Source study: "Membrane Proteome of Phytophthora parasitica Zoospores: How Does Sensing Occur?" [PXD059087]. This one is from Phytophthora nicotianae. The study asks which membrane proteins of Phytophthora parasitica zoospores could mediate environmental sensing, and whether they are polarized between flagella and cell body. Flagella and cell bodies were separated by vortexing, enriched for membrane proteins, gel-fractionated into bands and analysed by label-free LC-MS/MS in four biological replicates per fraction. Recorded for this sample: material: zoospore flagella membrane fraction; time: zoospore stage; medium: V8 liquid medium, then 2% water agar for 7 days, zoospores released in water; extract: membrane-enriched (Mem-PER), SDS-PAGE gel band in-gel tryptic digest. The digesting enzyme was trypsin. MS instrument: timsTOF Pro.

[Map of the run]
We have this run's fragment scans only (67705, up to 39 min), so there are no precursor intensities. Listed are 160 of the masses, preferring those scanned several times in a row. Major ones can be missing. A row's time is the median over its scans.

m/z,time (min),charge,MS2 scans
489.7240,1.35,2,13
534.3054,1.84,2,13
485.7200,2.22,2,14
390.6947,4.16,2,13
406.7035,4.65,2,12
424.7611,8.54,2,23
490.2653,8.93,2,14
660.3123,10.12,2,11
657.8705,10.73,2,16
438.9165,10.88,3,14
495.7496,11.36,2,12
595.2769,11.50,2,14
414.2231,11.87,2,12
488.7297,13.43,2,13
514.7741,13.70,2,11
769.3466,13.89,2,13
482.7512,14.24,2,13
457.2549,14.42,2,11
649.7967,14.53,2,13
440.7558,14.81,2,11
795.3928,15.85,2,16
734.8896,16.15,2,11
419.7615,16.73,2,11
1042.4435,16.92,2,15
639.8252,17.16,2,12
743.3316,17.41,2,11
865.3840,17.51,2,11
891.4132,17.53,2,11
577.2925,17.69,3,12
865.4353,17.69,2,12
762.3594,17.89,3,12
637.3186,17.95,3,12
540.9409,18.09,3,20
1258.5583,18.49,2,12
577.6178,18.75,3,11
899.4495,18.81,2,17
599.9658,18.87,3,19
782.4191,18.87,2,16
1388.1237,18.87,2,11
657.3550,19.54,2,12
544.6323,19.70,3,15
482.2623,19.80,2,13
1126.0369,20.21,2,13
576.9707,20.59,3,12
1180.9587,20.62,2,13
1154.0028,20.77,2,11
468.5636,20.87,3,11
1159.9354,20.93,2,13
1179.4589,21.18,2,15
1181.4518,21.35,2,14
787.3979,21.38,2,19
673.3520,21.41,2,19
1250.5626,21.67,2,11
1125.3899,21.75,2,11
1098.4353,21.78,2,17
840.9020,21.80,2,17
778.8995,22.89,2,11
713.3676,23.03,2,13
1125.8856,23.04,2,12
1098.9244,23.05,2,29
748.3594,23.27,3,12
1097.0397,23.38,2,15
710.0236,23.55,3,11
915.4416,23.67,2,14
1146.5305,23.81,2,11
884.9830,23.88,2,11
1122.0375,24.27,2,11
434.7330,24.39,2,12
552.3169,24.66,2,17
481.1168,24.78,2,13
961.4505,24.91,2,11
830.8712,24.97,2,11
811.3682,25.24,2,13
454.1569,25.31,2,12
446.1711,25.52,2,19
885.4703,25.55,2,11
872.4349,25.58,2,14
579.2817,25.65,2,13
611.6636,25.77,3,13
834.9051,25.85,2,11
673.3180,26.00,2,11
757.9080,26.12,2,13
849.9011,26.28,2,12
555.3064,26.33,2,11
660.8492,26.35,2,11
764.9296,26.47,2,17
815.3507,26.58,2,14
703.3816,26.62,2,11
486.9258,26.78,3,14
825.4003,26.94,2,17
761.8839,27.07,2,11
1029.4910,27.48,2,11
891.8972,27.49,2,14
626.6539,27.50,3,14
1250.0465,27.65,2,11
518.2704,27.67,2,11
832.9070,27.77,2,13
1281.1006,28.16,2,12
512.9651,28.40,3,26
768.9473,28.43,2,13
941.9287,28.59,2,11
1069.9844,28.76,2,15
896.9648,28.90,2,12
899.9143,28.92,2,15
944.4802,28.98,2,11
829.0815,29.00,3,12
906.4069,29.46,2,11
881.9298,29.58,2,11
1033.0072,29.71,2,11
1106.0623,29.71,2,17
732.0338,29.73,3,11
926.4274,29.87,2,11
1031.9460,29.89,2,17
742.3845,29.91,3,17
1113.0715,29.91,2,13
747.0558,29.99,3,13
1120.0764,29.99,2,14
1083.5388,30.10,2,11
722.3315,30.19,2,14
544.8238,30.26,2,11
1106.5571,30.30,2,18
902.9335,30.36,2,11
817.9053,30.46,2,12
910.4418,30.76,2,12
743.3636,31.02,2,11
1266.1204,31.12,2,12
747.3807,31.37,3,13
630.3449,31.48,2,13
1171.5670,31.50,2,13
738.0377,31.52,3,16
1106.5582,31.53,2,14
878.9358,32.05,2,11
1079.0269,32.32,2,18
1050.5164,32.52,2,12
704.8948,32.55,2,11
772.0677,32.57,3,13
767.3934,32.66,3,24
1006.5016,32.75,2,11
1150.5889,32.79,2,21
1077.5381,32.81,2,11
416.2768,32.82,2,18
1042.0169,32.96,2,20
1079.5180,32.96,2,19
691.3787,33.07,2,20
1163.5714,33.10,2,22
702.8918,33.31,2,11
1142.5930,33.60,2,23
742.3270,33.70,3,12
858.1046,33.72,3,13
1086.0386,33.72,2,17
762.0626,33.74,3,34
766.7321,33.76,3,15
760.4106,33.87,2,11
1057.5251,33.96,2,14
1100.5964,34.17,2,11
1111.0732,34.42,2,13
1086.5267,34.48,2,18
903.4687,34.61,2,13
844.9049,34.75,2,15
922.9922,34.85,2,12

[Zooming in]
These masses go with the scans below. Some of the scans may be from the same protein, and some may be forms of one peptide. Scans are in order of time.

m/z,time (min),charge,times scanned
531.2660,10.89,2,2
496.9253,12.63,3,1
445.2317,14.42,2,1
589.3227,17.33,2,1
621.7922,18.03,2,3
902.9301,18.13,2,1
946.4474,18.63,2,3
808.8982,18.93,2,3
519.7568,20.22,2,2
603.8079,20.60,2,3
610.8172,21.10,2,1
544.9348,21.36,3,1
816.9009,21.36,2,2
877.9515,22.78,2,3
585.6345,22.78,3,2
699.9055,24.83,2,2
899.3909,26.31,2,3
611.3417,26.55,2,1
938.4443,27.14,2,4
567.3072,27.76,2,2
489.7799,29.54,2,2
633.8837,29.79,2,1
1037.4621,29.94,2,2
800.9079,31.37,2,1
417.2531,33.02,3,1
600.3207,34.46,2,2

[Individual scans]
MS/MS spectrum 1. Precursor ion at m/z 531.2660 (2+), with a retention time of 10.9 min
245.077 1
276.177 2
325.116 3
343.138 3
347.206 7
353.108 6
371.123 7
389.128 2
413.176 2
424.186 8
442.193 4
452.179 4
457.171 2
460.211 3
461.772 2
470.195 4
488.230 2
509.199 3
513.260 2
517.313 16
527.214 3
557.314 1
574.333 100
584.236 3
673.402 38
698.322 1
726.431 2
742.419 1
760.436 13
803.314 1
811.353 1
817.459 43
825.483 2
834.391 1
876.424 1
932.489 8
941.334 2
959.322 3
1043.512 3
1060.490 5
Proposed peptide: EDGSVGGIATR
Reliability: 99%
Protein: Electron transfer flavoprotein-ubiquinone oxidoreductase (L914_13662, W2IK50)
Peak labels:
245.077 1 b2
276.177 2 ?
325.116 3 ?
343.138 3 ?
347.206 7 y3
353.108 6 ?
371.123 7 b4-H2O
389.128 2 b4
413.176 2 ?
424.186 8 ?
442.193 4 ?
452.179 4 ?
457.171 2 ?
460.211 3 ?
461.772 2 ?
470.195 4 b5-H2O
488.230 2 ?
509.199 3 ?
513.260 2 ?
517.313 16 y5
527.214 3 b6-H2O
557.314 1 y6-NH3
574.333 100 y6
584.236 3 b7-H2O
673.402 38 y7
698.322 1 ?
726.431 2 ?
742.419 1 y8-H2O
760.436 13 y8
803.314 1 ?
811.353 1 ?
817.459 43 y9
825.483 2 ?
834.391 1 ?
876.424 1 ?
932.489 8 y10
941.334 2 ?
959.322 3 ?
1043.512 3 ?
1060.490 5 ?

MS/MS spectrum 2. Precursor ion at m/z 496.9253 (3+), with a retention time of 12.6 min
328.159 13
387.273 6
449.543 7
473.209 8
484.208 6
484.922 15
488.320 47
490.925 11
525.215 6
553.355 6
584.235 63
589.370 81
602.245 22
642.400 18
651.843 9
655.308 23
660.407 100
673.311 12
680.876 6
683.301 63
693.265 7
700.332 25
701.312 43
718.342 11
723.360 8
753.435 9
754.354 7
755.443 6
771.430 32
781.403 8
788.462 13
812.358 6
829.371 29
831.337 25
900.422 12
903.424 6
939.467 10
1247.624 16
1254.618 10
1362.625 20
Proposed peptide: EGDKGDVQATTVLR
Reliability: 99%
Protein: ER membrane protein complex subunit 1 (AM587_10009623, A0A0W8DRS3)
Peak labels:
328.159 13 ?
387.273 6 y3
449.543 7 ?
473.209 8 ?
484.208 6 ?
484.922 15 ?
488.320 47 y4
490.925 11 precursor-H2O 3+
525.215 6 ?
553.355 6 ?
584.235 63 b6-H2O
589.370 81 y5
602.245 22 b6
642.400 18 y6-H2O
651.843 9 ?
655.308 23 ?
660.407 100 y6
673.311 12 ?
680.876 6 ?
683.301 63 b7-H2O
693.265 7 ?
700.332 25 ?
701.312 43 b7
718.342 11 ?
723.360 8 ?
753.435 9 ?
754.354 7 ?
755.443 6 ?
771.430 32 y7-NH3
781.403 8 ?
788.462 13 y7
812.358 6 ?
829.371 29 b8
831.337 25 ?
900.422 12 ?
903.424 6 ?
939.467 10 ?
1247.624 16 ?
1254.618 10 ?
1362.625 20 ?

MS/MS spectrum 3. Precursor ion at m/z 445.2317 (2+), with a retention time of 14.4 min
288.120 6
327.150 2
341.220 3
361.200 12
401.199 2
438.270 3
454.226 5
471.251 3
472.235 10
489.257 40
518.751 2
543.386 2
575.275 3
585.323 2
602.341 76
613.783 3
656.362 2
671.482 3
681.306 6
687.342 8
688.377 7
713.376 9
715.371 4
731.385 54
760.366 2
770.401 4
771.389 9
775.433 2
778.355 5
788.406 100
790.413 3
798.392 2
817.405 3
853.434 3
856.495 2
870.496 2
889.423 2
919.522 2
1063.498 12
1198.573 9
Proposed peptide: TGEIQWR
Reliability: 99%
Protein: ER membrane protein complex subunit 1 (AM587_10009623, A0A0W8DRS3)
Peak labels:
288.120 6 b3
327.150 2 ?
341.220 3 ?
361.200 12 y2
401.199 2 b4
438.270 3 ?
454.226 5 ?
471.251 3 ?
472.235 10 y3-NH3
489.257 40 y3
518.751 2 ?
543.386 2 ?
575.275 3 ?
585.323 2 ?
602.341 76 y4
613.783 3 ?
656.362 2 ?
671.482 3 ?
681.306 6 ?
687.342 8 ?
688.377 7 ?
713.376 9 y5-H2O
715.371 4 ?
731.385 54 y5
760.366 2 ?
770.401 4 y6-H2O
771.389 9 ?
775.433 2 ?
778.355 5 ?
788.406 100 y6
790.413 3 ?
798.392 2 ?
817.405 3 ?
853.434 3 ?
856.495 2 ?
870.496 2 ?
889.423 2 ?
919.522 2 ?
1063.498 12 ?
1198.573 9 ?

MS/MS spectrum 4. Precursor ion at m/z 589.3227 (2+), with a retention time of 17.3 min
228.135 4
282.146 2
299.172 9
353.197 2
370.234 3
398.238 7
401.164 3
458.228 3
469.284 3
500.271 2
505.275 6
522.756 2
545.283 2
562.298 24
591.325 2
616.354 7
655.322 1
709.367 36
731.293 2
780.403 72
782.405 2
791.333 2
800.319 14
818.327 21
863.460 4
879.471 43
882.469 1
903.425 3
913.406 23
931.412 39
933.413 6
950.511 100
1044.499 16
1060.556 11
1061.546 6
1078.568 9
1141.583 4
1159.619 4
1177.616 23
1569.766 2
Proposed peptide: VQAVAFGGSVSR
Reliability: 99%
Protein: ER membrane protein complex subunit 1 (AM587_10009623, A0A0W8DRS3)
Peak labels:
228.135 4 b2
282.146 2 b3-NH3
299.172 9 b3
353.197 2 ?
370.234 3 ?
398.238 7 b4
401.164 3 ?
458.228 3 ?
469.284 3 b5
500.271 2 ?
505.275 6 y5
522.756 2 ?
545.283 2 ?
562.298 24 y6
591.325 2 ?
616.354 7 b6
655.322 1 ?
709.367 36 y7
731.293 2 ?
780.403 72 y8
782.405 2 ?
791.333 2 ?
800.319 14 ?
818.327 21 ?
863.460 4 ?
879.471 43 y9
882.469 1 ?
903.425 3 ?
913.406 23 ?
931.412 39 ?
933.413 6 ?
950.511 100 y10
1044.499 16 ?
1060.556 11 y11-H2O
1061.546 6 y11-NH3
1078.568 9 y11
1141.583 4 ?
1159.619 4 ?
1177.616 23 ?
1569.766 2 ?

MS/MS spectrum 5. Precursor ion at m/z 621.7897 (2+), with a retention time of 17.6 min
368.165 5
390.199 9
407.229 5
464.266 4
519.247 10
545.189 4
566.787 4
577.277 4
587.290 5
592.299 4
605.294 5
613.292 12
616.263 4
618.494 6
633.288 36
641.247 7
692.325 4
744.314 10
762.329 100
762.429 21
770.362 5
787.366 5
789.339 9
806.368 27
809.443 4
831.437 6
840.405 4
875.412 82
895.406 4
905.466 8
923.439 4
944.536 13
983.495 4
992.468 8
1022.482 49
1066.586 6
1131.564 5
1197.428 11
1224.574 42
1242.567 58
Proposed peptide: GYFIENEGDAK
Reliability: 99%
Protein: ER membrane protein complex subunit 1 (AM587_10009623, A0A0W8DRS3)
Peak labels:
368.165 5 b3
390.199 9 y4
407.229 5 ?
464.266 4 ?
519.247 10 y5
545.189 4 ?
566.787 4 ?
577.277 4 ?
587.290 5 ?
592.299 4 ?
605.294 5 ?
613.292 12 ?
616.263 4 y6-NH3
618.494 6 ?
633.288 36 y6
641.247 7 ?
692.325 4 ?
744.314 10 y7-H2O
762.329 100 y7
762.429 21 ?
770.362 5 ?
787.366 5 ?
789.339 9 ?
806.368 27 ?
809.443 4 ?
831.437 6 ?
840.405 4 ?
875.412 82 y8
895.406 4 ?
905.466 8 ?
923.439 4 ?
944.536 13 ?
983.495 4 ?
992.468 8 ?
1022.482 49 y9
1066.586 6 ?
1131.564 5 ?
1197.428 11 ?
1224.574 42 ?
1242.567 58 precursor

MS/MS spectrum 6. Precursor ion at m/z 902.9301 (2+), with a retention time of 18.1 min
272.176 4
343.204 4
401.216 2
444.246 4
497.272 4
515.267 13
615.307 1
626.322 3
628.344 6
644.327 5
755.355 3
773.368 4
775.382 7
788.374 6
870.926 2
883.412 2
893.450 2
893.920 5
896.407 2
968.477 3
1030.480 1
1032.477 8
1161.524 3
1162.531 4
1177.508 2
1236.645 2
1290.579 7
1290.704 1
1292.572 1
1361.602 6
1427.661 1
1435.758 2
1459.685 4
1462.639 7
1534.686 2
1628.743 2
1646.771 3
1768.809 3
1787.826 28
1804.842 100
Proposed peptide: SAALTAEEQEM[Oxidation]LNEPR
Reliability: 99%
Protein: Electron transfer flavoprotein-ubiquinone oxidoreductase (L914_13662, W2IK50)
Peak labels:
272.176 4 y2
343.204 4 b4
401.216 2 y3
444.246 4 b5
497.272 4 b6-H2O
515.267 13 y4
615.307 1 ?
626.322 3 b7-H2O
628.344 6 y5
644.327 5 b7
755.355 3 b8-H2O
773.368 4 b8
775.382 7 y6
788.374 6 y13 2+
870.926 2 precursor-CH4SO 2+
883.412 2 b9-H2O
893.450 2 ?
893.920 5 precursor-H2O 2+
896.407 2 ?
968.477 3 y8-CH4SO
1030.480 1 b10
1032.477 8 y8
1161.524 3 y9
1162.531 4 y9 M+1
1177.508 2 b11
1236.645 2 ?
1290.579 7 b12
1290.704 1 ?
1292.572 1 ?
1361.602 6 y11
1427.661 1 ?
1435.758 2 ?
1459.685 4 ?
1462.639 7 y12
1534.686 2 ?
1628.743 2 y14-H2O
1646.771 3 y14
1768.809 3 ?
1787.826 28 ?
1804.842 100 precursor

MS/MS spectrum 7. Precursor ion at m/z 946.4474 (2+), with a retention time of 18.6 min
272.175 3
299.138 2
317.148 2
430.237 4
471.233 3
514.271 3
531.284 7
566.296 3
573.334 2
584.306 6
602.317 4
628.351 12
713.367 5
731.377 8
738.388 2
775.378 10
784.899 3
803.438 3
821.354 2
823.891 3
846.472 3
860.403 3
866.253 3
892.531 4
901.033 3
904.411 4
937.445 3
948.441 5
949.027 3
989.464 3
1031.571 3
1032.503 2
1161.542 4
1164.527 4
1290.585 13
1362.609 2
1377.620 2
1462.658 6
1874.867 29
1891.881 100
Compared with scan 6, the neutral mass is about 87.03 Da heavier. Shared peaks include scan 6's y2, y5, y6, y9 and y12. Shifted by that mass: that scan's b4 to 430.237 (b5 here), b5 to 531.284 (b6 here), b8 to 860.403 (b9 here), b12 to 1377.620 (b13 here).
Proposed peptide: SSAALTAEEQEM[Oxidation]LNEPR
Reliability: 99%
Protein: Electron transfer flavoprotein-ubiquinone oxidoreductase (L914_13662, W2IK50)
Peak labels:
272.175 3 y2
299.138 2 b4-H2O
317.148 2 b4
430.237 4 b5
471.233 3 ?
514.271 3 ?
531.284 7 b6
566.296 3 ?
573.334 2 ?
584.306 6 b7-H2O
602.317 4 b7
628.351 12 y5
713.367 5 ?
731.377 8 ?
738.388 2 ?
775.378 10 y6
784.899 3 ?
803.438 3 ?
821.354 2 ?
823.891 3 y14 2+
846.472 3 ?
860.403 3 b9
866.253 3 ?
892.531 4 ?
901.033 3 ?
904.411 4 y7
937.445 3 precursor-H2O 2+
948.441 5 ?
949.027 3 ?
989.464 3 ?
1031.571 3 ?
1032.503 2 y8
1161.542 4 y9
1164.527 4 ?
1290.585 13 y10
1362.609 2 ?
1377.620 2 b13
1462.658 6 y12
1874.867 29 ?
1891.881 100 precursor

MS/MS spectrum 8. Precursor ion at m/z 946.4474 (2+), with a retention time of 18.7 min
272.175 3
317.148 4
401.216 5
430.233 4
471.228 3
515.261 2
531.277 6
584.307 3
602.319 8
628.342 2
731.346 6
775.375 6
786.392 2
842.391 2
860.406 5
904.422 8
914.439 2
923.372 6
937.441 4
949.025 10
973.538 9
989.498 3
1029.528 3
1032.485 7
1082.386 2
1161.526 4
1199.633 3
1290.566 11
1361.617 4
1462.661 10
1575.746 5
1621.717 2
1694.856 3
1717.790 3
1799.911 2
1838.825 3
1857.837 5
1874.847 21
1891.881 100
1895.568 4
The same precursor as scan 7 and at about the same time. The peaks in common include scan 7's y2, y5, y6, y7, y8, y9, y10 and y12.
Proposed peptide: SSAALTAEEQEM[Oxidation]LNEPR
Reliability: 99%
Protein: Electron transfer flavoprotein-ubiquinone oxidoreductase (L914_13662, W2IK50)
Peak labels:
272.175 3 y2
317.148 4 b4
401.216 5 y3
430.233 4 b5
471.228 3 ?
515.261 2 y4
531.277 6 b6
584.307 3 b7-H2O
602.319 8 b7
628.342 2 y5
731.346 6 ?
775.375 6 y6
786.392 2 ?
842.391 2 b9-H2O
860.406 5 b9
904.422 8 y7
914.439 2 ?
923.372 6 ?
937.441 4 precursor-H2O 2+
949.025 10 ?
973.538 9 ?
989.498 3 ?
1029.528 3 ?
1032.485 7 y8
1082.386 2 ?
1161.526 4 y9
1199.633 3 ?
1290.566 11 y10
1361.617 4 y11
1462.661 10 y12
1575.746 5 y13
1621.717 2 ?
1694.856 3 ?
1717.790 3 b16
1799.911 2 ?
1838.825 3 ?
1857.837 5 ?
1874.847 21 ?
1891.881 100 precursor
1895.568 4 ?

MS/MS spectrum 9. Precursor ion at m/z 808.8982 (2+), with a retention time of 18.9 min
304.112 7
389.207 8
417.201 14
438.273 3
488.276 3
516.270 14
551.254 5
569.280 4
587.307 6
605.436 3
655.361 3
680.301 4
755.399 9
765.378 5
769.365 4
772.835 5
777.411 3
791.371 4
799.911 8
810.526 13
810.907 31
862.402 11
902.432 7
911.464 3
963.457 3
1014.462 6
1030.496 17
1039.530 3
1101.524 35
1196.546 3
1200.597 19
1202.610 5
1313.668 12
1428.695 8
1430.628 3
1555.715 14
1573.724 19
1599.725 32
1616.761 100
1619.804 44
Proposed peptide: STDIVAQM[Oxidation]TSYTVGK
Reliability: 99%
Protein: ER membrane protein complex subunit 1 (AM587_10009623, A0A0W8DRS3)
Peak labels:
304.112 7 b3
389.207 8 a4
417.201 14 b4
438.273 3 ?
488.276 3 a5
516.270 14 b5
551.254 5 ?
569.280 4 ?
587.307 6 b6
605.436 3 ?
655.361 3 ?
680.301 4 ?
755.399 9 y7
765.378 5 y14 2+
769.365 4 ?
772.835 5 ?
777.411 3 ?
791.371 4 ?
799.911 8 ?
810.526 13 ?
810.907 31 ?
862.402 11 b8
902.432 7 y8
911.464 3 ?
963.457 3 b9
1014.462 6 ?
1030.496 17 y9
1039.530 3 ?
1101.524 35 y10
1196.546 3 ?
1200.597 19 y11
1202.610 5 ?
1313.668 12 y12
1428.695 8 y13
1430.628 3 ?
1555.715 14 ?
1573.724 19 ?
1599.725 32 ?
1616.761 100 ?
1619.804 44 ?

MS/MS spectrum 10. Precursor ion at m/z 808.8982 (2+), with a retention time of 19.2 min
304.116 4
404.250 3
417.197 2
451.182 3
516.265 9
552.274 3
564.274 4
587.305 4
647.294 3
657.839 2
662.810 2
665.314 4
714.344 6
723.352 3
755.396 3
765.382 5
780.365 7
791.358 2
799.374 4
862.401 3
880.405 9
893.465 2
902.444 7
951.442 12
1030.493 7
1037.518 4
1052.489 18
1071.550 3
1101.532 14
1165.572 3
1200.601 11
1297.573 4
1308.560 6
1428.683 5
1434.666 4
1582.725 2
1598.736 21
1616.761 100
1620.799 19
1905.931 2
Same precursor as scan 9 and at about the same time. Shared peaks include scan 9's b8, y7, y8, y9, y10, y11, y13 and y14 2+.
Proposed peptide: STDIVAQM[Oxidation]TSYTVGK
Reliability: 99%
Protein: ER membrane protein complex subunit 1 (AM587_10009623, A0A0W8DRS3)
Peak labels:
304.116 4 b3
404.250 3 y4
417.197 2 b4
451.182 3 ?
516.265 9 b5
552.274 3 ?
564.274 4 ?
587.305 4 b6
647.294 3 ?
657.839 2 ?
662.810 2 ?
665.314 4 ?
714.344 6 ?
723.352 3 ?
755.396 3 y7
765.382 5 y14 2+
780.365 7 ?
791.358 2 ?
799.374 4 ?
862.401 3 b8
880.405 9 ?
893.465 2 ?
902.444 7 y8
951.442 12 ?
1030.493 7 y9
1037.518 4 ?
1052.489 18 ?
1071.550 3 ?
1101.532 14 y10
1165.572 3 ?
1200.601 11 y11
1297.573 4 b12-NH3
1308.560 6 ?
1428.683 5 y13
1434.666 4 ?
1582.725 2 ?
1598.736 21 ?
1616.761 100 ?
1620.799 19 ?
1905.931 2 ?

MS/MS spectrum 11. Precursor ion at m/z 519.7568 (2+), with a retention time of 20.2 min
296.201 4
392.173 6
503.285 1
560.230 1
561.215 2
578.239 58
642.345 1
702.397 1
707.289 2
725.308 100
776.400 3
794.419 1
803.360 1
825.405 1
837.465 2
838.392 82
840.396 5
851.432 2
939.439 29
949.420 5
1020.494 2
Proposed peptide: VTLFGEGC[Carbamidomethyl]R
Reliability: 99%
Protein: Electron transfer flavoprotein-ubiquinone oxidoreductase (L914_13662, W2IK50)
Peak labels:
296.201 4 b3-H2O
392.173 6 y3
503.285 1 ?
560.230 1 y5-H2O
561.215 2 y5-NH3
578.239 58 y5
642.345 1 ?
702.397 1 ?
707.289 2 ?
725.308 100 y6
776.400 3 ?
794.419 1 ?
803.360 1 ?
825.405 1 ?
837.465 2 ?
838.392 82 y7
840.396 5 ?
851.432 2 ?
939.439 29 y8
949.420 5 ?
1020.494 2 ?

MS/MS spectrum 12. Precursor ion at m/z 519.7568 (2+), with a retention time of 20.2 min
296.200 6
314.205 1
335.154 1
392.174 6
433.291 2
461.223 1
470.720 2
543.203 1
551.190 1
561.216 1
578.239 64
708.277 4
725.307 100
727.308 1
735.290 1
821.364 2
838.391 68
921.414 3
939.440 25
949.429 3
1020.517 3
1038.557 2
The same precursor as scan 11 and at about the same time. Shared peaks include that scan's y3, y5, y6, y7 and y8.
Proposed peptide: VTLFGEGC[Carbamidomethyl]R
Reliability: 99%
Protein: Electron transfer flavoprotein-ubiquinone oxidoreductase (L914_13662, W2IK50)
Peak labels:
296.200 6 b3-H2O
314.205 1 b3
335.154 1 y2
392.174 6 y3
433.291 2 ?
461.223 1 y8-H2O 2+
470.720 2 ?
543.203 1 ?
551.190 1 ?
561.216 1 y5-NH3
578.239 64 y5
708.277 4 y6-NH3
725.307 100 y6
727.308 1 ?
735.290 1 ?
821.364 2 y7-NH3
838.391 68 y7
921.414 3 ?
939.440 25 y8
949.429 3 ?
1020.517 3 ?
1038.557 2 ?

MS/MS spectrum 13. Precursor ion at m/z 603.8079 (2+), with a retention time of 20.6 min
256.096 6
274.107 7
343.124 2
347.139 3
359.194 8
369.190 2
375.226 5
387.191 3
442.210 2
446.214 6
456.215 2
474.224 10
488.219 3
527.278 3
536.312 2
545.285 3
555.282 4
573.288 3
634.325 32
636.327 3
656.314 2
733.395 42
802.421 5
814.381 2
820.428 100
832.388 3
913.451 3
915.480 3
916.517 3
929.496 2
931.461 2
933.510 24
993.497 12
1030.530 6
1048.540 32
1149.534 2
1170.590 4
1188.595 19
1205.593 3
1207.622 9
Proposed peptide: GTDLSVC[Carbamidomethyl]VVEK
Reliability: 99%
Protein: Electron transfer flavoprotein-ubiquinone oxidoreductase (L914_13662, W2IK50)
Peak labels:
256.096 6 b3-H2O
274.107 7 b3
343.124 2 ?
347.139 3 int SVC[Carbamidomethyl]
359.194 8 a4
369.190 2 ?
375.226 5 y3
387.191 3 b4
442.210 2 ?
446.214 6 ?
456.215 2 b5-H2O
474.224 10 b5
488.219 3 int C[Carbamidomethyl]VVE
527.278 3 ?
536.312 2 ?
545.285 3 ?
555.282 4 b6-H2O
573.288 3 b6
634.325 32 y5
636.327 3 ?
656.314 2 ?
733.395 42 y6
802.421 5 y7-H2O
814.381 2 b8-H2O
820.428 100 y7
832.388 3 b8
913.451 3 b9-H2O
915.480 3 ?
916.517 3 ?
929.496 2 ?
931.461 2 b9
933.510 24 y8
993.497 12 ?
1030.530 6 y9-H2O
1048.540 32 y9
1149.534 2 ?
1170.590 4 ?
1188.595 19 ?
1205.593 3 ?
1207.622 9 ?

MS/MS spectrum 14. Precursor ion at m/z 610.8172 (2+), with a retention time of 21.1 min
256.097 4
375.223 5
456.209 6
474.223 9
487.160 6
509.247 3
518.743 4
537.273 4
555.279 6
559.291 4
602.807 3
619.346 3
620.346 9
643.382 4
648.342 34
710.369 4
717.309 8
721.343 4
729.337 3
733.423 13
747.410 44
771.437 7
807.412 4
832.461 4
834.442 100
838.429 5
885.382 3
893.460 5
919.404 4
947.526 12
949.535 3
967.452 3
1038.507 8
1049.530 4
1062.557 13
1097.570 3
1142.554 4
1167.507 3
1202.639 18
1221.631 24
Relative to scan 13, the neutral mass is about 14.02 Da heavier. Recurring here: scan 13's b5 and y3. Moved by the same mass: scan 13's y5 to 648.342, y6 to 747.410, y7 to 834.442, y8 to 947.526, y9 to 1062.557.
Proposed peptide: GTDLSVC[Propionamide]VVEK
Reliability: 75%
Alternative assignments: none of these (25%)
Protein: Electron transfer flavoprotein-ubiquinone oxidoreductase (L914_13662, W2IK50), if the peptide is right
Peak labels:
256.097 4 b3-H2O
375.223 5 y3
456.209 6 b5-H2O
474.223 9 b5
487.160 6 ?
509.247 3 ?
518.743 4 ?
537.273 4 ?
555.279 6 b6-H2O
559.291 4 ?
602.807 3 ?
619.346 3 ?
620.346 9 ?
643.382 4 ?
648.342 34 y5
710.369 4 ?
717.309 8 ?
721.343 4 ?
729.337 3 ?
733.423 13 ?
747.410 44 y6
771.437 7 ?
807.412 4 ?
832.461 4 ?
834.442 100 y7
838.429 5 ?
885.382 3 ?
893.460 5 ?
919.404 4 ?
947.526 12 y8
949.535 3 ?
967.452 3 ?
1038.507 8 ?
1049.530 4 ?
1062.557 13 y9
1097.570 3 ?
1142.554 4 ?
1167.507 3 ?
1202.639 18 ?
1221.631 24 ?

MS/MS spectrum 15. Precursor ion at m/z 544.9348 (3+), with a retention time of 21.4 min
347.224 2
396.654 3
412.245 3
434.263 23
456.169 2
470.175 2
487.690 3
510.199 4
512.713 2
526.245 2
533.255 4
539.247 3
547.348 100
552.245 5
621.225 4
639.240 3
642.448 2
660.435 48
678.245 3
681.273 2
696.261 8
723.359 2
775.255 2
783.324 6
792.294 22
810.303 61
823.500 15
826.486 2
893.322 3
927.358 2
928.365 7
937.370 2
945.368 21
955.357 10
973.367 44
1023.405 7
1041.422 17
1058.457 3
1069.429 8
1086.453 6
Proposed peptide: EEHNEGNYIISLSK
Reliability: 99%
Protein: Electron transfer flavoprotein-ubiquinone oxidoreductase (L914_13662, W2IK50)
Peak labels:
347.224 2 ?
396.654 3 b7-H2O 2+
412.245 3 y7 2+
434.263 23 y4
456.169 2 ?
470.175 2 ?
487.690 3 ?
510.199 4 b4
512.713 2 ?
526.245 2 ?
533.255 4 ?
539.247 3 ?
547.348 100 y5
552.245 5 ?
621.225 4 b5-H2O
639.240 3 b5
642.448 2 ?
660.435 48 y6
678.245 3 b6-H2O
681.273 2 ?
696.261 8 b6
723.359 2 ?
775.255 2 ?
783.324 6 ?
792.294 22 b7-H2O
810.303 61 b7
823.500 15 y7
826.486 2 ?
893.322 3 ?
927.358 2 ?
928.365 7 ?
937.370 2 ?
945.368 21 a8
955.357 10 b8-H2O
973.367 44 b8
1023.405 7 ?
1041.422 17 ?
1058.457 3 a9
1069.429 8 b9-NH3
1086.453 6 b9

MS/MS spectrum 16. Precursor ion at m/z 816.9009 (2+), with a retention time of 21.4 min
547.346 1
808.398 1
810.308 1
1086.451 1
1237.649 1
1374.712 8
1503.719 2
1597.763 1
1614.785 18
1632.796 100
The same neutral mass as scan 15, at another charge and at about the same time. Recurring here: that scan's b7, b9 and y5.
Proposed peptide: EEHNEGNYIISLSK
Reliability: 90%
Protein: Electron transfer flavoprotein-ubiquinone oxidoreductase (L914_13662, W2IK50)
Peak labels:
547.346 1 y5
808.398 1 precursor-NH3 2+
810.308 1 b7
1086.451 1 b9
1237.649 1 y11
1374.712 8 y12
1503.719 2 ?
1597.763 1 ?
1614.785 18 ?
1632.796 100 precursor

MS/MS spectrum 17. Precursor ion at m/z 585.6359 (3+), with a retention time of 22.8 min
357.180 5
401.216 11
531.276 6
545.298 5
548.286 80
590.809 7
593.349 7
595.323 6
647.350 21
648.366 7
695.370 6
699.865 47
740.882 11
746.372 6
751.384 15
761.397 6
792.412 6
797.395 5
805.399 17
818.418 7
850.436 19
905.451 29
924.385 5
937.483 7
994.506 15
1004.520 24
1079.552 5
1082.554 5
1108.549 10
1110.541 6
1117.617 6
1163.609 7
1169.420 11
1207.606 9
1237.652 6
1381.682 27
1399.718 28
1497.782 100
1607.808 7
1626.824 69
Proposed peptide: GAEVGSHIVSGNVFEPR
Reliability: 99%
Protein: Electron transfer flavoprotein-ubiquinone oxidoreductase (L914_13662, W2IK50)
Peak labels:
357.180 5 b4
401.216 11 y3
531.276 6 ?
545.298 5 ?
548.286 80 y4
590.809 7 ?
593.349 7 ?
595.323 6 ?
647.350 21 y5
648.366 7 ?
695.370 6 ?
699.865 47 y13 2+
740.882 11 y14-NH3 2+
746.372 6 ?
751.384 15 b8
761.397 6 y6
792.412 6 ?
797.395 5 ?
805.399 17 y15-NH3 2+
818.418 7 y7
850.436 19 b9
905.451 29 y8
924.385 5 ?
937.483 7 b10
994.506 15 b11
1004.520 24 y9
1079.552 5 ?
1082.554 5 ?
1108.549 10 b12
1110.541 6 ?
1117.617 6 y10
1163.609 7 ?
1169.420 11 ?
1207.606 9 b13
1237.652 6 y11-NH3
1381.682 27 y13-NH3
1399.718 28 ?
1497.782 100 y14
1607.808 7 ?
1626.824 69 y15

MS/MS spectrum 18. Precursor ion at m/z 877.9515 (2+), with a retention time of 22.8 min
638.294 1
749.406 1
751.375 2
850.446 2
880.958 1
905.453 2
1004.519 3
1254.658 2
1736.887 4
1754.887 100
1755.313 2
The same neutral mass as scan 17, in a different charge state and at about the same time. Recurring here: scan 17's b8, b9, y8 and y9.
Proposed peptide: GAEVGSHIVSGNVFEPR
Reliability: 90%
Protein: Electron transfer flavoprotein-ubiquinone oxidoreductase (L914_13662, W2IK50)
Peak labels:
638.294 1 b7
749.406 1 y14 2+
751.375 2 b8
850.446 2 b9
880.958 1 ?
905.453 2 y8
1004.519 3 y9
1254.658 2 y11
1736.887 4 ?
1754.887 100 precursor
1755.313 2 ?

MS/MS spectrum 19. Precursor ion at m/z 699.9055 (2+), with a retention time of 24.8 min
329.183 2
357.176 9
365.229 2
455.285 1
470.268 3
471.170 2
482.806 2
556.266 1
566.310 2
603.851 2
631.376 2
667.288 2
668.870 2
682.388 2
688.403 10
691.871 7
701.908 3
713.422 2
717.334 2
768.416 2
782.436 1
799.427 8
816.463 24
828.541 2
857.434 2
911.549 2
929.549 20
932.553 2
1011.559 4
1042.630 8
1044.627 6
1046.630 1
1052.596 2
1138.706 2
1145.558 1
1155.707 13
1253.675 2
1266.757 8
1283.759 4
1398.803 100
Proposed peptide: DQLLLQGLENKK
Reliability: 99%
Protein: ER membrane protein complex subunit 1 (AM587_10009623, A0A0W8DRS3)
Peak labels:
329.183 2 a3
357.176 9 b3
365.229 2 ?
455.285 1 ?
470.268 3 b4
471.170 2 ?
482.806 2 ?
556.266 1 ?
566.310 2 b5-NH3
603.851 2 ?
631.376 2 y5
667.288 2 ?
668.870 2 ?
682.388 2 ?
688.403 10 y6
691.871 7 ?
701.908 3 ?
713.422 2 ?
717.334 2 ?
768.416 2 b7
782.436 1 ?
799.427 8 y7-NH3
816.463 24 y7
828.541 2 ?
857.434 2 ?
911.549 2 y8-H2O
929.549 20 y8
932.553 2 ?
1011.559 4 ?
1042.630 8 y9
1044.627 6 ?
1046.630 1 ?
1052.596 2 ?
1138.706 2 ?
1145.558 1 ?
1155.707 13 y10
1253.675 2 ?
1266.757 8 y11-NH3
1283.759 4 y11
1398.803 100 precursor

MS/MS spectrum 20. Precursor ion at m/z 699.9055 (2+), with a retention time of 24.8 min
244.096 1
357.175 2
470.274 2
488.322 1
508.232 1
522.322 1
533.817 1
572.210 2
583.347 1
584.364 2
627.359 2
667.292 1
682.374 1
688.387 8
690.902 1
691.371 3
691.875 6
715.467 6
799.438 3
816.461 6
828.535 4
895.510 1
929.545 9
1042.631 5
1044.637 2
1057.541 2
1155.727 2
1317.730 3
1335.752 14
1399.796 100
Same precursor as scan 19 and at about the same time. Recurring here: that scan's b3, y6, y7, y8, y9 and y10.
Proposed peptide: DQLLLQGLENKK
Reliability: 90%
Protein: ER membrane protein complex subunit 1 (AM587_10009623, A0A0W8DRS3)
Peak labels:
244.096 1 b2
357.175 2 b3
470.274 2 ?
488.322 1 ?
508.232 1 ?
522.322 1 ?
533.817 1 ?
572.210 2 ?
583.347 1 b5
584.364 2 ?
627.359 2 ?
667.292 1 ?
682.374 1 ?
688.387 8 y6
690.902 1 precursor-H2O 2+
691.371 3 ?
691.875 6 ?
715.467 6 ?
799.438 3 y7-NH3
816.461 6 y7
828.535 4 ?
895.510 1 ?
929.545 9 y8
1042.631 5 y9
1044.637 2 ?
1057.541 2 ?
1155.727 2 y10
1317.730 3 ?
1335.752 14 ?
1399.796 100 ?

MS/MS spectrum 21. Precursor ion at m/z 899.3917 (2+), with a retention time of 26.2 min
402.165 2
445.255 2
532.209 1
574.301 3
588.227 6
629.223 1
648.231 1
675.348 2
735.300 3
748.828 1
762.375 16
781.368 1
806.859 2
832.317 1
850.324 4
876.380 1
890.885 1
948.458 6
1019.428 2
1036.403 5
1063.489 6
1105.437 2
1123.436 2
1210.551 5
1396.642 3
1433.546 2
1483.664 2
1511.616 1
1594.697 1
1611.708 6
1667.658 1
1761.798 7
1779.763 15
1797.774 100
Proposed peptide: ADQSGEFDWSTENVGR
Reliability: 99%
Protein: ER membrane protein complex subunit 1 (AM587_10009623, A0A0W8DRS3)
Peak labels:
402.165 2 b4
445.255 2 y4
532.209 1 ?
574.301 3 y5
588.227 6 b6
629.223 1 ?
648.231 1 ?
675.348 2 y6
735.300 3 b7
748.828 1 ?
762.375 16 y7
781.368 1 ?
806.859 2 ?
832.317 1 b8-H2O
850.324 4 b8
876.380 1 ?
890.885 1 precursor-NH3 2+
948.458 6 y8
1019.428 2 ?
1036.403 5 b9
1063.489 6 y9
1105.437 2 b10-H2O
1123.436 2 b10
1210.551 5 y10
1396.642 3 ?
1433.546 2 ?
1483.664 2 y13
1511.616 1 ?
1594.697 1 y14-NH3
1611.708 6 y14
1667.658 1 ?
1761.798 7 ?
1779.763 15 ?
1797.774 100 precursor

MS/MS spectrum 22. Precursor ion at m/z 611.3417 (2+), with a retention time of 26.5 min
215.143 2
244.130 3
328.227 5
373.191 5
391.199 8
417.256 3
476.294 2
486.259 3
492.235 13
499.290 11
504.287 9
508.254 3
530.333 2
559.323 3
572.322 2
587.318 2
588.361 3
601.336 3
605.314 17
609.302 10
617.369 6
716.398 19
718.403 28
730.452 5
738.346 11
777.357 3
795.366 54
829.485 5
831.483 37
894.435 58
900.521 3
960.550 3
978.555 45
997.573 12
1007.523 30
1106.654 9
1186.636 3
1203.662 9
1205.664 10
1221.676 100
Proposed peptide: DKFLLLTEDK
Reliability: 99%
Protein: Electron transfer flavoprotein-ubiquinone oxidoreductase (L914_13662, W2IK50)
Peak labels:
215.143 2 ?
244.130 3 b2
328.227 5 int LLT
373.191 5 b3-H2O
391.199 8 b3
417.256 3 ?
476.294 2 ?
486.259 3 ?
492.235 13 y4
499.290 11 ?
504.287 9 b4
508.254 3 ?
530.333 2 ?
559.323 3 ?
572.322 2 ?
587.318 2 ?
588.361 3 ?
601.336 3 ?
605.314 17 y5
609.302 10 ?
617.369 6 b5
716.398 19 ?
718.403 28 y6
730.452 5 b6
738.346 11 ?
777.357 3 ?
795.366 54 ?
829.485 5 ?
831.483 37 ?
894.435 58 ?
900.521 3 ?
960.550 3 b8
978.555 45 y8
997.573 12 ?
1007.523 30 ?
1106.654 9 y9
1186.636 3 ?
1203.662 9 ?
1205.664 10 ?
1221.676 100 precursor

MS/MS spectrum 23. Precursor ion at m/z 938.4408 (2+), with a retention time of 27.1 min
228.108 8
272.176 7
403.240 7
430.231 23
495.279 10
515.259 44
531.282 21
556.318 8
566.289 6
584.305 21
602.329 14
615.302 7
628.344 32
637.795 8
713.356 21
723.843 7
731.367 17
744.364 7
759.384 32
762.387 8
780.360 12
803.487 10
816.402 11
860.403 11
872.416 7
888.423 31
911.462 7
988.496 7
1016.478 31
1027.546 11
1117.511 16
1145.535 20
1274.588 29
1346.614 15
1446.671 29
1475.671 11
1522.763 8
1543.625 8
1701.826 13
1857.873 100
Compared with scan 7, the neutral mass is about 16.01 Da lighter. Shared peaks include scan 7's b5, b6, b7, b9, y2 and y5. Shifted by that mass: that scan's y8 to 1016.478, y9 to 1145.535, y10 to 1274.588, y12 to 1446.671.
Proposed peptide: SSAALTAEEQEMLNEPR
Reliability: 99%
Protein: Electron transfer flavoprotein-ubiquinone oxidoreductase (L914_13662, W2IK50)
Peak labels:
228.108 8 ?
272.176 7 y2
403.240 7 ?
430.231 23 b5
495.279 10 ?
515.259 44 y4
531.282 21 b6
556.318 8 ?
566.289 6 ?
584.305 21 b7-H2O
602.329 14 b7
615.302 7 ?
628.344 32 y5
637.795 8 y10 2+
713.356 21 b8-H2O
723.843 7 y12 2+
731.367 17 b8
744.364 7 ?
759.384 32 y6
762.387 8 ?
780.360 12 y13 2+
803.487 10 ?
816.402 11 ?
860.403 11 b9
872.416 7 ?
888.423 31 y7
911.462 7 ?
988.496 7 ?
1016.478 31 y8
1027.546 11 ?
1117.511 16 b11
1145.535 20 y9
1274.588 29 y10
1346.614 15 ?
1446.671 29 y12
1475.671 11 b14
1522.763 8 ?
1543.625 8 ?
1701.826 13 y15
1857.873 100 ?

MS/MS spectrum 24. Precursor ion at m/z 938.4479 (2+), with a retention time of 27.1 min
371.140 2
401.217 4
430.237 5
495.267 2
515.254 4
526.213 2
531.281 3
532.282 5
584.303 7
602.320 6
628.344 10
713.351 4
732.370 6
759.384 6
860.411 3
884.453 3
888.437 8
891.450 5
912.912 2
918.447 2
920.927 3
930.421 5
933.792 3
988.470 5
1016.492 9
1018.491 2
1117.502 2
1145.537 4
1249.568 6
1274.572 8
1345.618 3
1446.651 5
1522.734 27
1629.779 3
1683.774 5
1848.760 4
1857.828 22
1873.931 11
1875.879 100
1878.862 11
Same precursor as scan 23 and at about the same time. Shared peaks include scan 23's y4, y5, y6, y7, y8, y9, y10 and y12.
Proposed peptide: SSAALTAEEQEMLNEPR
Reliability: 99%
Protein: Electron transfer flavoprotein-ubiquinone oxidoreductase (L914_13662, W2IK50)
Peak labels:
371.140 2 ?
401.217 4 y3
430.237 5 b5
495.267 2 ?
515.254 4 y4
526.213 2 ?
531.281 3 b6
532.282 5 ?
584.303 7 b7-H2O
602.320 6 b7
628.344 10 y5
713.351 4 b8-H2O
732.370 6 ?
759.384 6 y6
860.411 3 b9
884.453 3 ?
888.437 8 y7
891.450 5 ?
912.912 2 ?
918.447 2 ?
920.927 3 ?
930.421 5 ?
933.792 3 ?
988.470 5 b10
1016.492 9 y8
1018.491 2 ?
1117.502 2 b11
1145.537 4 y9
1249.568 6 ?
1274.572 8 y10
1345.618 3 y11
1446.651 5 y12
1522.734 27 ?
1629.779 3 ?
1683.774 5 b16-H2O
1848.760 4 ?
1857.828 22 ?
1873.931 11 ?
1875.879 100 precursor
1878.862 11 ?

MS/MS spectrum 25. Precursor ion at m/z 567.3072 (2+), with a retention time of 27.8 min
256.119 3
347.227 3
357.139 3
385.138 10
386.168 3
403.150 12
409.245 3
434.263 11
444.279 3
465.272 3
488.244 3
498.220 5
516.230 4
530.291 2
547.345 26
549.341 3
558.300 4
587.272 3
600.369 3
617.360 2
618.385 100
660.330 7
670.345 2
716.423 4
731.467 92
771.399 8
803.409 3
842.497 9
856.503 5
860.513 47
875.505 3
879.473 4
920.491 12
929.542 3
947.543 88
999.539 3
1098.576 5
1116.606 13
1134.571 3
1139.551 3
Proposed peptide: DASEIALSSLK
Reliability: 99%
Protein: ER membrane protein complex subunit 1 (AM587_10009623, A0A0W8DRS3)
Peak labels:
256.119 3 ?
347.227 3 y3
357.139 3 ?
385.138 10 b4-H2O
386.168 3 ?
403.150 12 b4
409.245 3 ?
434.263 11 y4
444.279 3 ?
465.272 3 y9-H2O 2+
488.244 3 ?
498.220 5 b5-H2O
516.230 4 b5
530.291 2 ?
547.345 26 y5
549.341 3 ?
558.300 4 precursor-H2O 2+
587.272 3 b6
600.369 3 y6-H2O
617.360 2 ?
618.385 100 y6
660.330 7 ?
670.345 2 ?
716.423 4 ?
731.467 92 y7
771.399 8 ?
803.409 3 ?
842.497 9 y8-H2O
856.503 5 ?
860.513 47 y8
875.505 3 ?
879.473 4 ?
920.491 12 ?
929.542 3 y9-H2O
947.543 88 y9
999.539 3 ?
1098.576 5 ?
1116.606 13 ?
1134.571 3 ?
1139.551 3 ?

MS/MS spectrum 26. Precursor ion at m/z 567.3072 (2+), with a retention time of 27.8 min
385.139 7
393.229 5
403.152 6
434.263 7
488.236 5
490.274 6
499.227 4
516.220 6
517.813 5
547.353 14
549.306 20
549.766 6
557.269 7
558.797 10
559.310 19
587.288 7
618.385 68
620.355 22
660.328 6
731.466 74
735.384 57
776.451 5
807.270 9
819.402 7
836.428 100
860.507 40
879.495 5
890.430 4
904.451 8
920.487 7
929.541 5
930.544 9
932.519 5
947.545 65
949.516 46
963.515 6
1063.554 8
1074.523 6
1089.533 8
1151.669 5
Same precursor as scan 25 and at about the same time. Recurring here: that scan's b4, b5, y4, y5, y6, y7, y8 and y9.
Proposed peptide: DASEIALSSLK
Reliability: 99%
Protein: ER membrane protein complex subunit 1 (AM587_10009623, A0A0W8DRS3)
Peak labels:
385.139 7 b4-H2O
393.229 5 ?
403.152 6 b4
434.263 7 y4
488.236 5 a5
490.274 6 ?
499.227 4 ?
516.220 6 b5
517.813 5 ?
547.353 14 y5
549.306 20 ?
549.766 6 ?
557.269 7 ?
558.797 10 precursor-NH3 2+
559.310 19 ?
587.288 7 ?
618.385 68 y6
620.355 22 ?
660.328 6 ?
731.466 74 y7
735.384 57 ?
776.451 5 ?
807.270 9 ?
819.402 7 ?
836.428 100 ?
860.507 40 y8
879.495 5 ?
890.430 4 ?
904.451 8 ?
920.487 7 ?
929.541 5 y9-H2O
930.544 9 ?
932.519 5 ?
947.545 65 y9
949.516 46 ?
963.515 6 ?
1063.554 8 ?
1074.523 6 ?
1089.533 8 ?
1151.669 5 ?

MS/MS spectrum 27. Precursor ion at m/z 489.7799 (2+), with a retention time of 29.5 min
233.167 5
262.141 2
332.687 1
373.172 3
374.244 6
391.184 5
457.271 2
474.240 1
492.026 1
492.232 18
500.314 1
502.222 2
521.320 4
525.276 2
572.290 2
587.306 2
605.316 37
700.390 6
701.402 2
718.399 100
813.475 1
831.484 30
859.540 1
Relative to scan 22, the neutral mass is about 243.12 Da lighter. Recurring here: scan 22's y4, y5 and y6. Moved by the same mass: that scan's b5 to 374.244 (b3 here).
Proposed peptide: FLLLTEDK
Reliability: 99%
Protein: Electron transfer flavoprotein-ubiquinone oxidoreductase (L914_13662, W2IK50)
Peak labels:
233.167 5 a2
262.141 2 y2
332.687 1 ?
373.172 3 y3-H2O
374.244 6 b3
391.184 5 y3
457.271 2 ?
474.240 1 ?
492.026 1 ?
492.232 18 y4
500.314 1 ?
502.222 2 ?
521.320 4 ?
525.276 2 ?
572.290 2 ?
587.306 2 y5-H2O
605.316 37 y5
700.390 6 y6-H2O
701.402 2 ?
718.399 100 y6
813.475 1 y7-H2O
831.484 30 y7
859.540 1 ?

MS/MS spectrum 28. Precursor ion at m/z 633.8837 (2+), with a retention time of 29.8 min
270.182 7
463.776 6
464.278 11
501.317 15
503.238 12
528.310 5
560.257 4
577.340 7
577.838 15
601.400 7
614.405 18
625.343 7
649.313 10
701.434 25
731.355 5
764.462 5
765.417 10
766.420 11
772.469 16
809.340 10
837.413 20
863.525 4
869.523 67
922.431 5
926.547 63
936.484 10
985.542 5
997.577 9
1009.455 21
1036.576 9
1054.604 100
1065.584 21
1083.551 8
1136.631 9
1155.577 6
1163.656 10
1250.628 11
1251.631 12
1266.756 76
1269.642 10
Proposed peptide: LVGAGPASLAAAIR
Reliability: 99%
Protein: Electron transfer flavoprotein-ubiquinone oxidoreductase (L914_13662, W2IK50)
Peak labels:
270.182 7 b3
463.776 6 y10 2+
464.278 11 ?
501.317 15 y5
503.238 12 ?
528.310 5 ?
560.257 4 ?
577.340 7 y13 2+
577.838 15 ?
601.400 7 ?
614.405 18 y6
625.343 7 ?
649.313 10 ?
701.434 25 y7
731.355 5 ?
764.462 5 ?
765.417 10 ?
766.420 11 ?
772.469 16 y8
809.340 10 ?
837.413 20 ?
863.525 4 ?
869.523 67 y9
922.431 5 ?
926.547 63 y10
936.484 10 ?
985.542 5 ?
997.577 9 y11
1009.455 21 ?
1036.576 9 ?
1054.604 100 y12
1065.584 21 ?
1083.551 8 ?
1136.631 9 ?
1155.577 6 ?
1163.656 10 ?
1250.628 11 ?
1251.631 12 ?
1266.756 76 precursor
1269.642 10 ?

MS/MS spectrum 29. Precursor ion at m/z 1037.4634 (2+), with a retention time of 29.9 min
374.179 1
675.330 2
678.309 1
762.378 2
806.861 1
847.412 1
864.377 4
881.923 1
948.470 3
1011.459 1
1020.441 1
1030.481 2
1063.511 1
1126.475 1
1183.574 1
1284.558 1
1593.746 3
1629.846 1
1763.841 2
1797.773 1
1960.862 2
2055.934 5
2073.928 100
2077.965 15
Compared with scan 21, the neutral mass is about 276.14 Da heavier. Recurring here: that scan's y7 and y8. Moved by the same mass: scan 21's b4 to 678.309 (b6 here), b6 to 864.377 (b8 here), b7 to 1011.459 (b9 here), b8 to 1126.475 (b10 here).
Proposed peptide: LYADQSGEFDWSTENVGR
Reliability: 90%
Protein: ER membrane protein complex subunit 1 (AM587_10009623, A0A0W8DRS3)
Peak labels:
374.179 1 ?
675.330 2 y6
678.309 1 b6
762.378 2 y7
806.861 1 ?
847.412 1 ?
864.377 4 b8
881.923 1 ?
948.470 3 y8
1011.459 1 b9
1020.441 1 ?
1030.481 2 ?
1063.511 1 ?
1126.475 1 b10
1183.574 1 ?
1284.558 1 ?
1593.746 3 ?
1629.846 1 ?
1763.841 2 ?
1797.773 1 y16
1960.862 2 y17
2055.934 5 ?
2073.928 100 precursor
2077.965 15 ?

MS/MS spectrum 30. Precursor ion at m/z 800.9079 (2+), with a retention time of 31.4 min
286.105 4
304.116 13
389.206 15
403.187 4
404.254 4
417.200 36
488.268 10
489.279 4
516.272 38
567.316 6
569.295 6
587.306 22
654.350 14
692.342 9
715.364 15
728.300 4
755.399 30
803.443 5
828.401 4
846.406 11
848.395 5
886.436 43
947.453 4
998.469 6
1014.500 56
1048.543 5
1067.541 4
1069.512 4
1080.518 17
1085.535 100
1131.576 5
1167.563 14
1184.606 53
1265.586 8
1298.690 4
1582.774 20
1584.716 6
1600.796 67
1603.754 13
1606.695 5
Compared with scan 9, this peptide measures about 15.98 Da lighter. Shared peaks include scan 9's b3, b4, b5, b6 and y7. Shifted by that mass: that scan's b8 to 846.406, y8 to 886.436, y9 to 1014.500, y10 to 1085.535, y11 to 1184.606.
Proposed peptide: STDIVAQMTSYTVGK
Reliability: 99%
Protein: ER membrane protein complex subunit 1 (AM587_10009623, A0A0W8DRS3)
Peak labels:
286.105 4 b3-H2O
304.116 13 b3
389.206 15 a4
403.187 4 ?
404.254 4 y4
417.200 36 b4
488.268 10 ?
489.279 4 ?
516.272 38 b5
567.316 6 y5
569.295 6 b6-H2O
587.306 22 b6
654.350 14 y6
692.342 9 ?
715.364 15 b7
728.300 4 ?
755.399 30 y7
803.443 5 ?
828.401 4 b8-H2O
846.406 11 b8
848.395 5 ?
886.436 43 y8
947.453 4 b9
998.469 6 ?
1014.500 56 y9
1048.543 5 ?
1067.541 4 ?
1069.512 4 ?
1080.518 17 ?
1085.535 100 y10
1131.576 5 ?
1167.563 14 ?
1184.606 53 y11
1265.586 8 ?
1298.690 4 ?
1582.774 20 ?
1584.716 6 ?
1600.796 67 precursor
1603.754 13 ?
1606.695 5 ?

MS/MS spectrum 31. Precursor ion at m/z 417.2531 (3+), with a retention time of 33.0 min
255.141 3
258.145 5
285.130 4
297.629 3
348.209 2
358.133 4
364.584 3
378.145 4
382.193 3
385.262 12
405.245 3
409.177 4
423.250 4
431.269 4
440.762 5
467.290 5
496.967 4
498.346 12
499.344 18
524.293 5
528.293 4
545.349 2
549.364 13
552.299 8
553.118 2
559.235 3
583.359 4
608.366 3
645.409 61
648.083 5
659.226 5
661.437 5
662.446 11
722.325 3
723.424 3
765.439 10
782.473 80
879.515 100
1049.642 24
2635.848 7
Proposed peptide: SLGLPHFLLPR
Reliability: 99%
Protein: Electron transfer flavoprotein-ubiquinone oxidoreductase (L914_13662, W2IK50)
Peak labels:
255.141 3 y2-NH3
258.145 5 b3
285.130 4 ?
297.629 3 ?
348.209 2 ?
358.133 4 ?
364.584 3 ?
378.145 4 ?
382.193 3 int PHF
385.262 12 y3
405.245 3 ?
409.177 4 ?
423.250 4 ?
431.269 4 ?
440.762 5 ?
467.290 5 ?
496.967 4 ?
498.346 12 y4
499.344 18 ?
524.293 5 ?
528.293 4 ?
545.349 2 ?
549.364 13 ?
552.299 8 ?
553.118 2 ?
559.235 3 ?
583.359 4 ?
608.366 3 ?
645.409 61 y5
648.083 5 ?
659.226 5 ?
661.437 5 ?
662.446 11 ?
722.325 3 ?
723.424 3 ?
765.439 10 y6-NH3
782.473 80 y6
879.515 100 y7
1049.642 24 y9
2635.848 7 ?

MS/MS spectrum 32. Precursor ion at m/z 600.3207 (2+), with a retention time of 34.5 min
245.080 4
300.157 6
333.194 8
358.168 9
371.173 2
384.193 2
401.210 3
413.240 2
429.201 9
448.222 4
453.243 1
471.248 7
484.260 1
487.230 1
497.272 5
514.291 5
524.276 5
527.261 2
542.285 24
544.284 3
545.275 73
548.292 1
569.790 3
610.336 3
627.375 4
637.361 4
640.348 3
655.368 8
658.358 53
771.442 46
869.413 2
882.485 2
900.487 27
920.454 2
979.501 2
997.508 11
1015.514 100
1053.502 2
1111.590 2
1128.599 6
Proposed peptide: ALDELLPDWK
Reliability: 99%
Protein: Electron transfer flavoprotein-ubiquinone oxidoreductase (L914_13662, W2IK50)
Peak labels:
245.080 4 int DE
300.157 6 b3
333.194 8 y2
358.168 9 ?
371.173 2 ?
384.193 2 ?
401.210 3 ?
413.240 2 ?
429.201 9 b4
448.222 4 y3
453.243 1 ?
471.248 7 int LDEL
484.260 1 ?
487.230 1 ?
497.272 5 ?
514.291 5 a5
524.276 5 b5-H2O
527.261 2 y4-H2O
542.285 24 b5
544.284 3 ?
545.275 73 y4
548.292 1 ?
569.790 3 ?
610.336 3 ?
627.375 4 a6
637.361 4 b6-H2O
640.348 3 y5-H2O
655.368 8 b6
658.358 53 y5
771.442 46 y6
869.413 2 ?
882.485 2 y7-H2O
900.487 27 y7
920.454 2 ?
979.501 2 ?
997.508 11 y8-H2O
1015.514 100 y8
1053.502 2 ?
1111.590 2 ?
1128.599 6 y9

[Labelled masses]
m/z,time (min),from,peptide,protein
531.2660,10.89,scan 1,EDGSVGGIATR,Electron transfer flavoprotein-ubiquinone oxidoreductase (W2IK50)
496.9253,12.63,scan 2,EGDKGDVQATTVLR,ER membrane protein complex subunit 1 (A0A0W8DRS3)
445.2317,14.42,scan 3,TGEIQWR,ER membrane protein complex subunit 1 (A0A0W8DRS3)
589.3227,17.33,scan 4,VQAVAFGGSVSR,ER membrane protein complex subunit 1 (A0A0W8DRS3)
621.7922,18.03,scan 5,GYFIENEGDAK,ER membrane protein complex subunit 1 (A0A0W8DRS3)
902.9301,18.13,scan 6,SAALTAEEQEM[Oxidation]LNEPR,Electron transfer flavoprotein-ubiquinone oxidoreductase (W2IK50)
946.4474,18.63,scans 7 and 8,SSAALTAEEQEM[Oxidation]LNEPR,Electron transfer flavoprotein-ubiquinone oxidoreductase (W2IK50)
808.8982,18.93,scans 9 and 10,STDIVAQM[Oxidation]TSYTVGK,ER membrane protein complex subunit 1 (A0A0W8DRS3)
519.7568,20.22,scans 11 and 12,VTLFGEGC[Carbamidomethyl]R,Electron transfer flavoprotein-ubiquinone oxidoreductase (W2IK50)
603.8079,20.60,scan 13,GTDLSVC[Carbamidomethyl]VVEK,Electron transfer flavoprotein-ubiquinone oxidoreductase (W2IK50)
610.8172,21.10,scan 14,GTDLSVC[Propionamide]VVEK (uncertain),"Electron transfer flavoprotein-ubiquinone oxidoreductase (W2IK50), if the peptide is right"
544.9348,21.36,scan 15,EEHNEGNYIISLSK,Electron transfer flavoprotein-ubiquinone oxidoreductase (W2IK50)
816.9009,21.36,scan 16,EEHNEGNYIISLSK,Electron transfer flavoprotein-ubiquinone oxidoreductase (W2IK50)
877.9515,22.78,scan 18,GAEVGSHIVSGNVFEPR,Electron transfer flavoprotein-ubiquinone oxidoreductase (W2IK50)
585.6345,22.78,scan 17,GAEVGSHIVSGNVFEPR,Electron transfer flavoprotein-ubiquinone oxidoreductase (W2IK50)
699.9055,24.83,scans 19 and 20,DQLLLQGLENKK,ER membrane protein complex subunit 1 (A0A0W8DRS3)
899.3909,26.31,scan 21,ADQSGEFDWSTENVGR,ER membrane protein complex subunit 1 (A0A0W8DRS3)
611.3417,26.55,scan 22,DKFLLLTEDK,Electron transfer flavoprotein-ubiquinone oxidoreductase (W2IK50)
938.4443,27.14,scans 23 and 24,SSAALTAEEQEMLNEPR,Electron transfer flavoprotein-ubiquinone oxidoreductase (W2IK50)
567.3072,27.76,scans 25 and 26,DASEIALSSLK,ER membrane protein complex subunit 1 (A0A0W8DRS3)
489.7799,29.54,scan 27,FLLLTEDK,Electron transfer flavoprotein-ubiquinone oxidoreductase (W2IK50)
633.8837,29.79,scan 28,LVGAGPASLAAAIR,Electron transfer flavoprotein-ubiquinone oxidoreductase (W2IK50)
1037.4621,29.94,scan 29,LYADQSGEFDWSTENVGR,ER membrane protein complex subunit 1 (A0A0W8DRS3)
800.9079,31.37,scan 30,STDIVAQMTSYTVGK,ER membrane protein complex subunit 1 (A0A0W8DRS3)
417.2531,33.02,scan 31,SLGLPHFLLPR,Electron transfer flavoprotein-ubiquinone oxidoreductase (W2IK50)
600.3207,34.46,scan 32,ALDELLPDWK,Electron transfer flavoprotein-ubiquinone oxidoreductase (W2IK50)

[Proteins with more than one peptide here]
- Scans 1, 6, 7, 8, 11, 12, 13, 15, 16, 17, 18, 22, 23, 24, 27, 28, 31 and 32: 12 peptides of Electron transfer flavoprotein-ubiquinone oxidoreductase (L914_13662, W2IK50). These scans cover residues 28-44, 53-66, 75-112, 125-159, 188-198 and 222-230 of its 610 residues. Scan 14 may belong here too.
- Scans 2, 3, 4, 5, 9, 10, 19, 20, 21, 25, 26, 29 and 30: 9 peptides of ER membrane protein complex subunit 1 (AM587_10009623, A0A0W8DRS3). These scans cover residues 126-155, 187-193, 337-350, 366-388, 453-467 and 767-777 of its 1099 residues.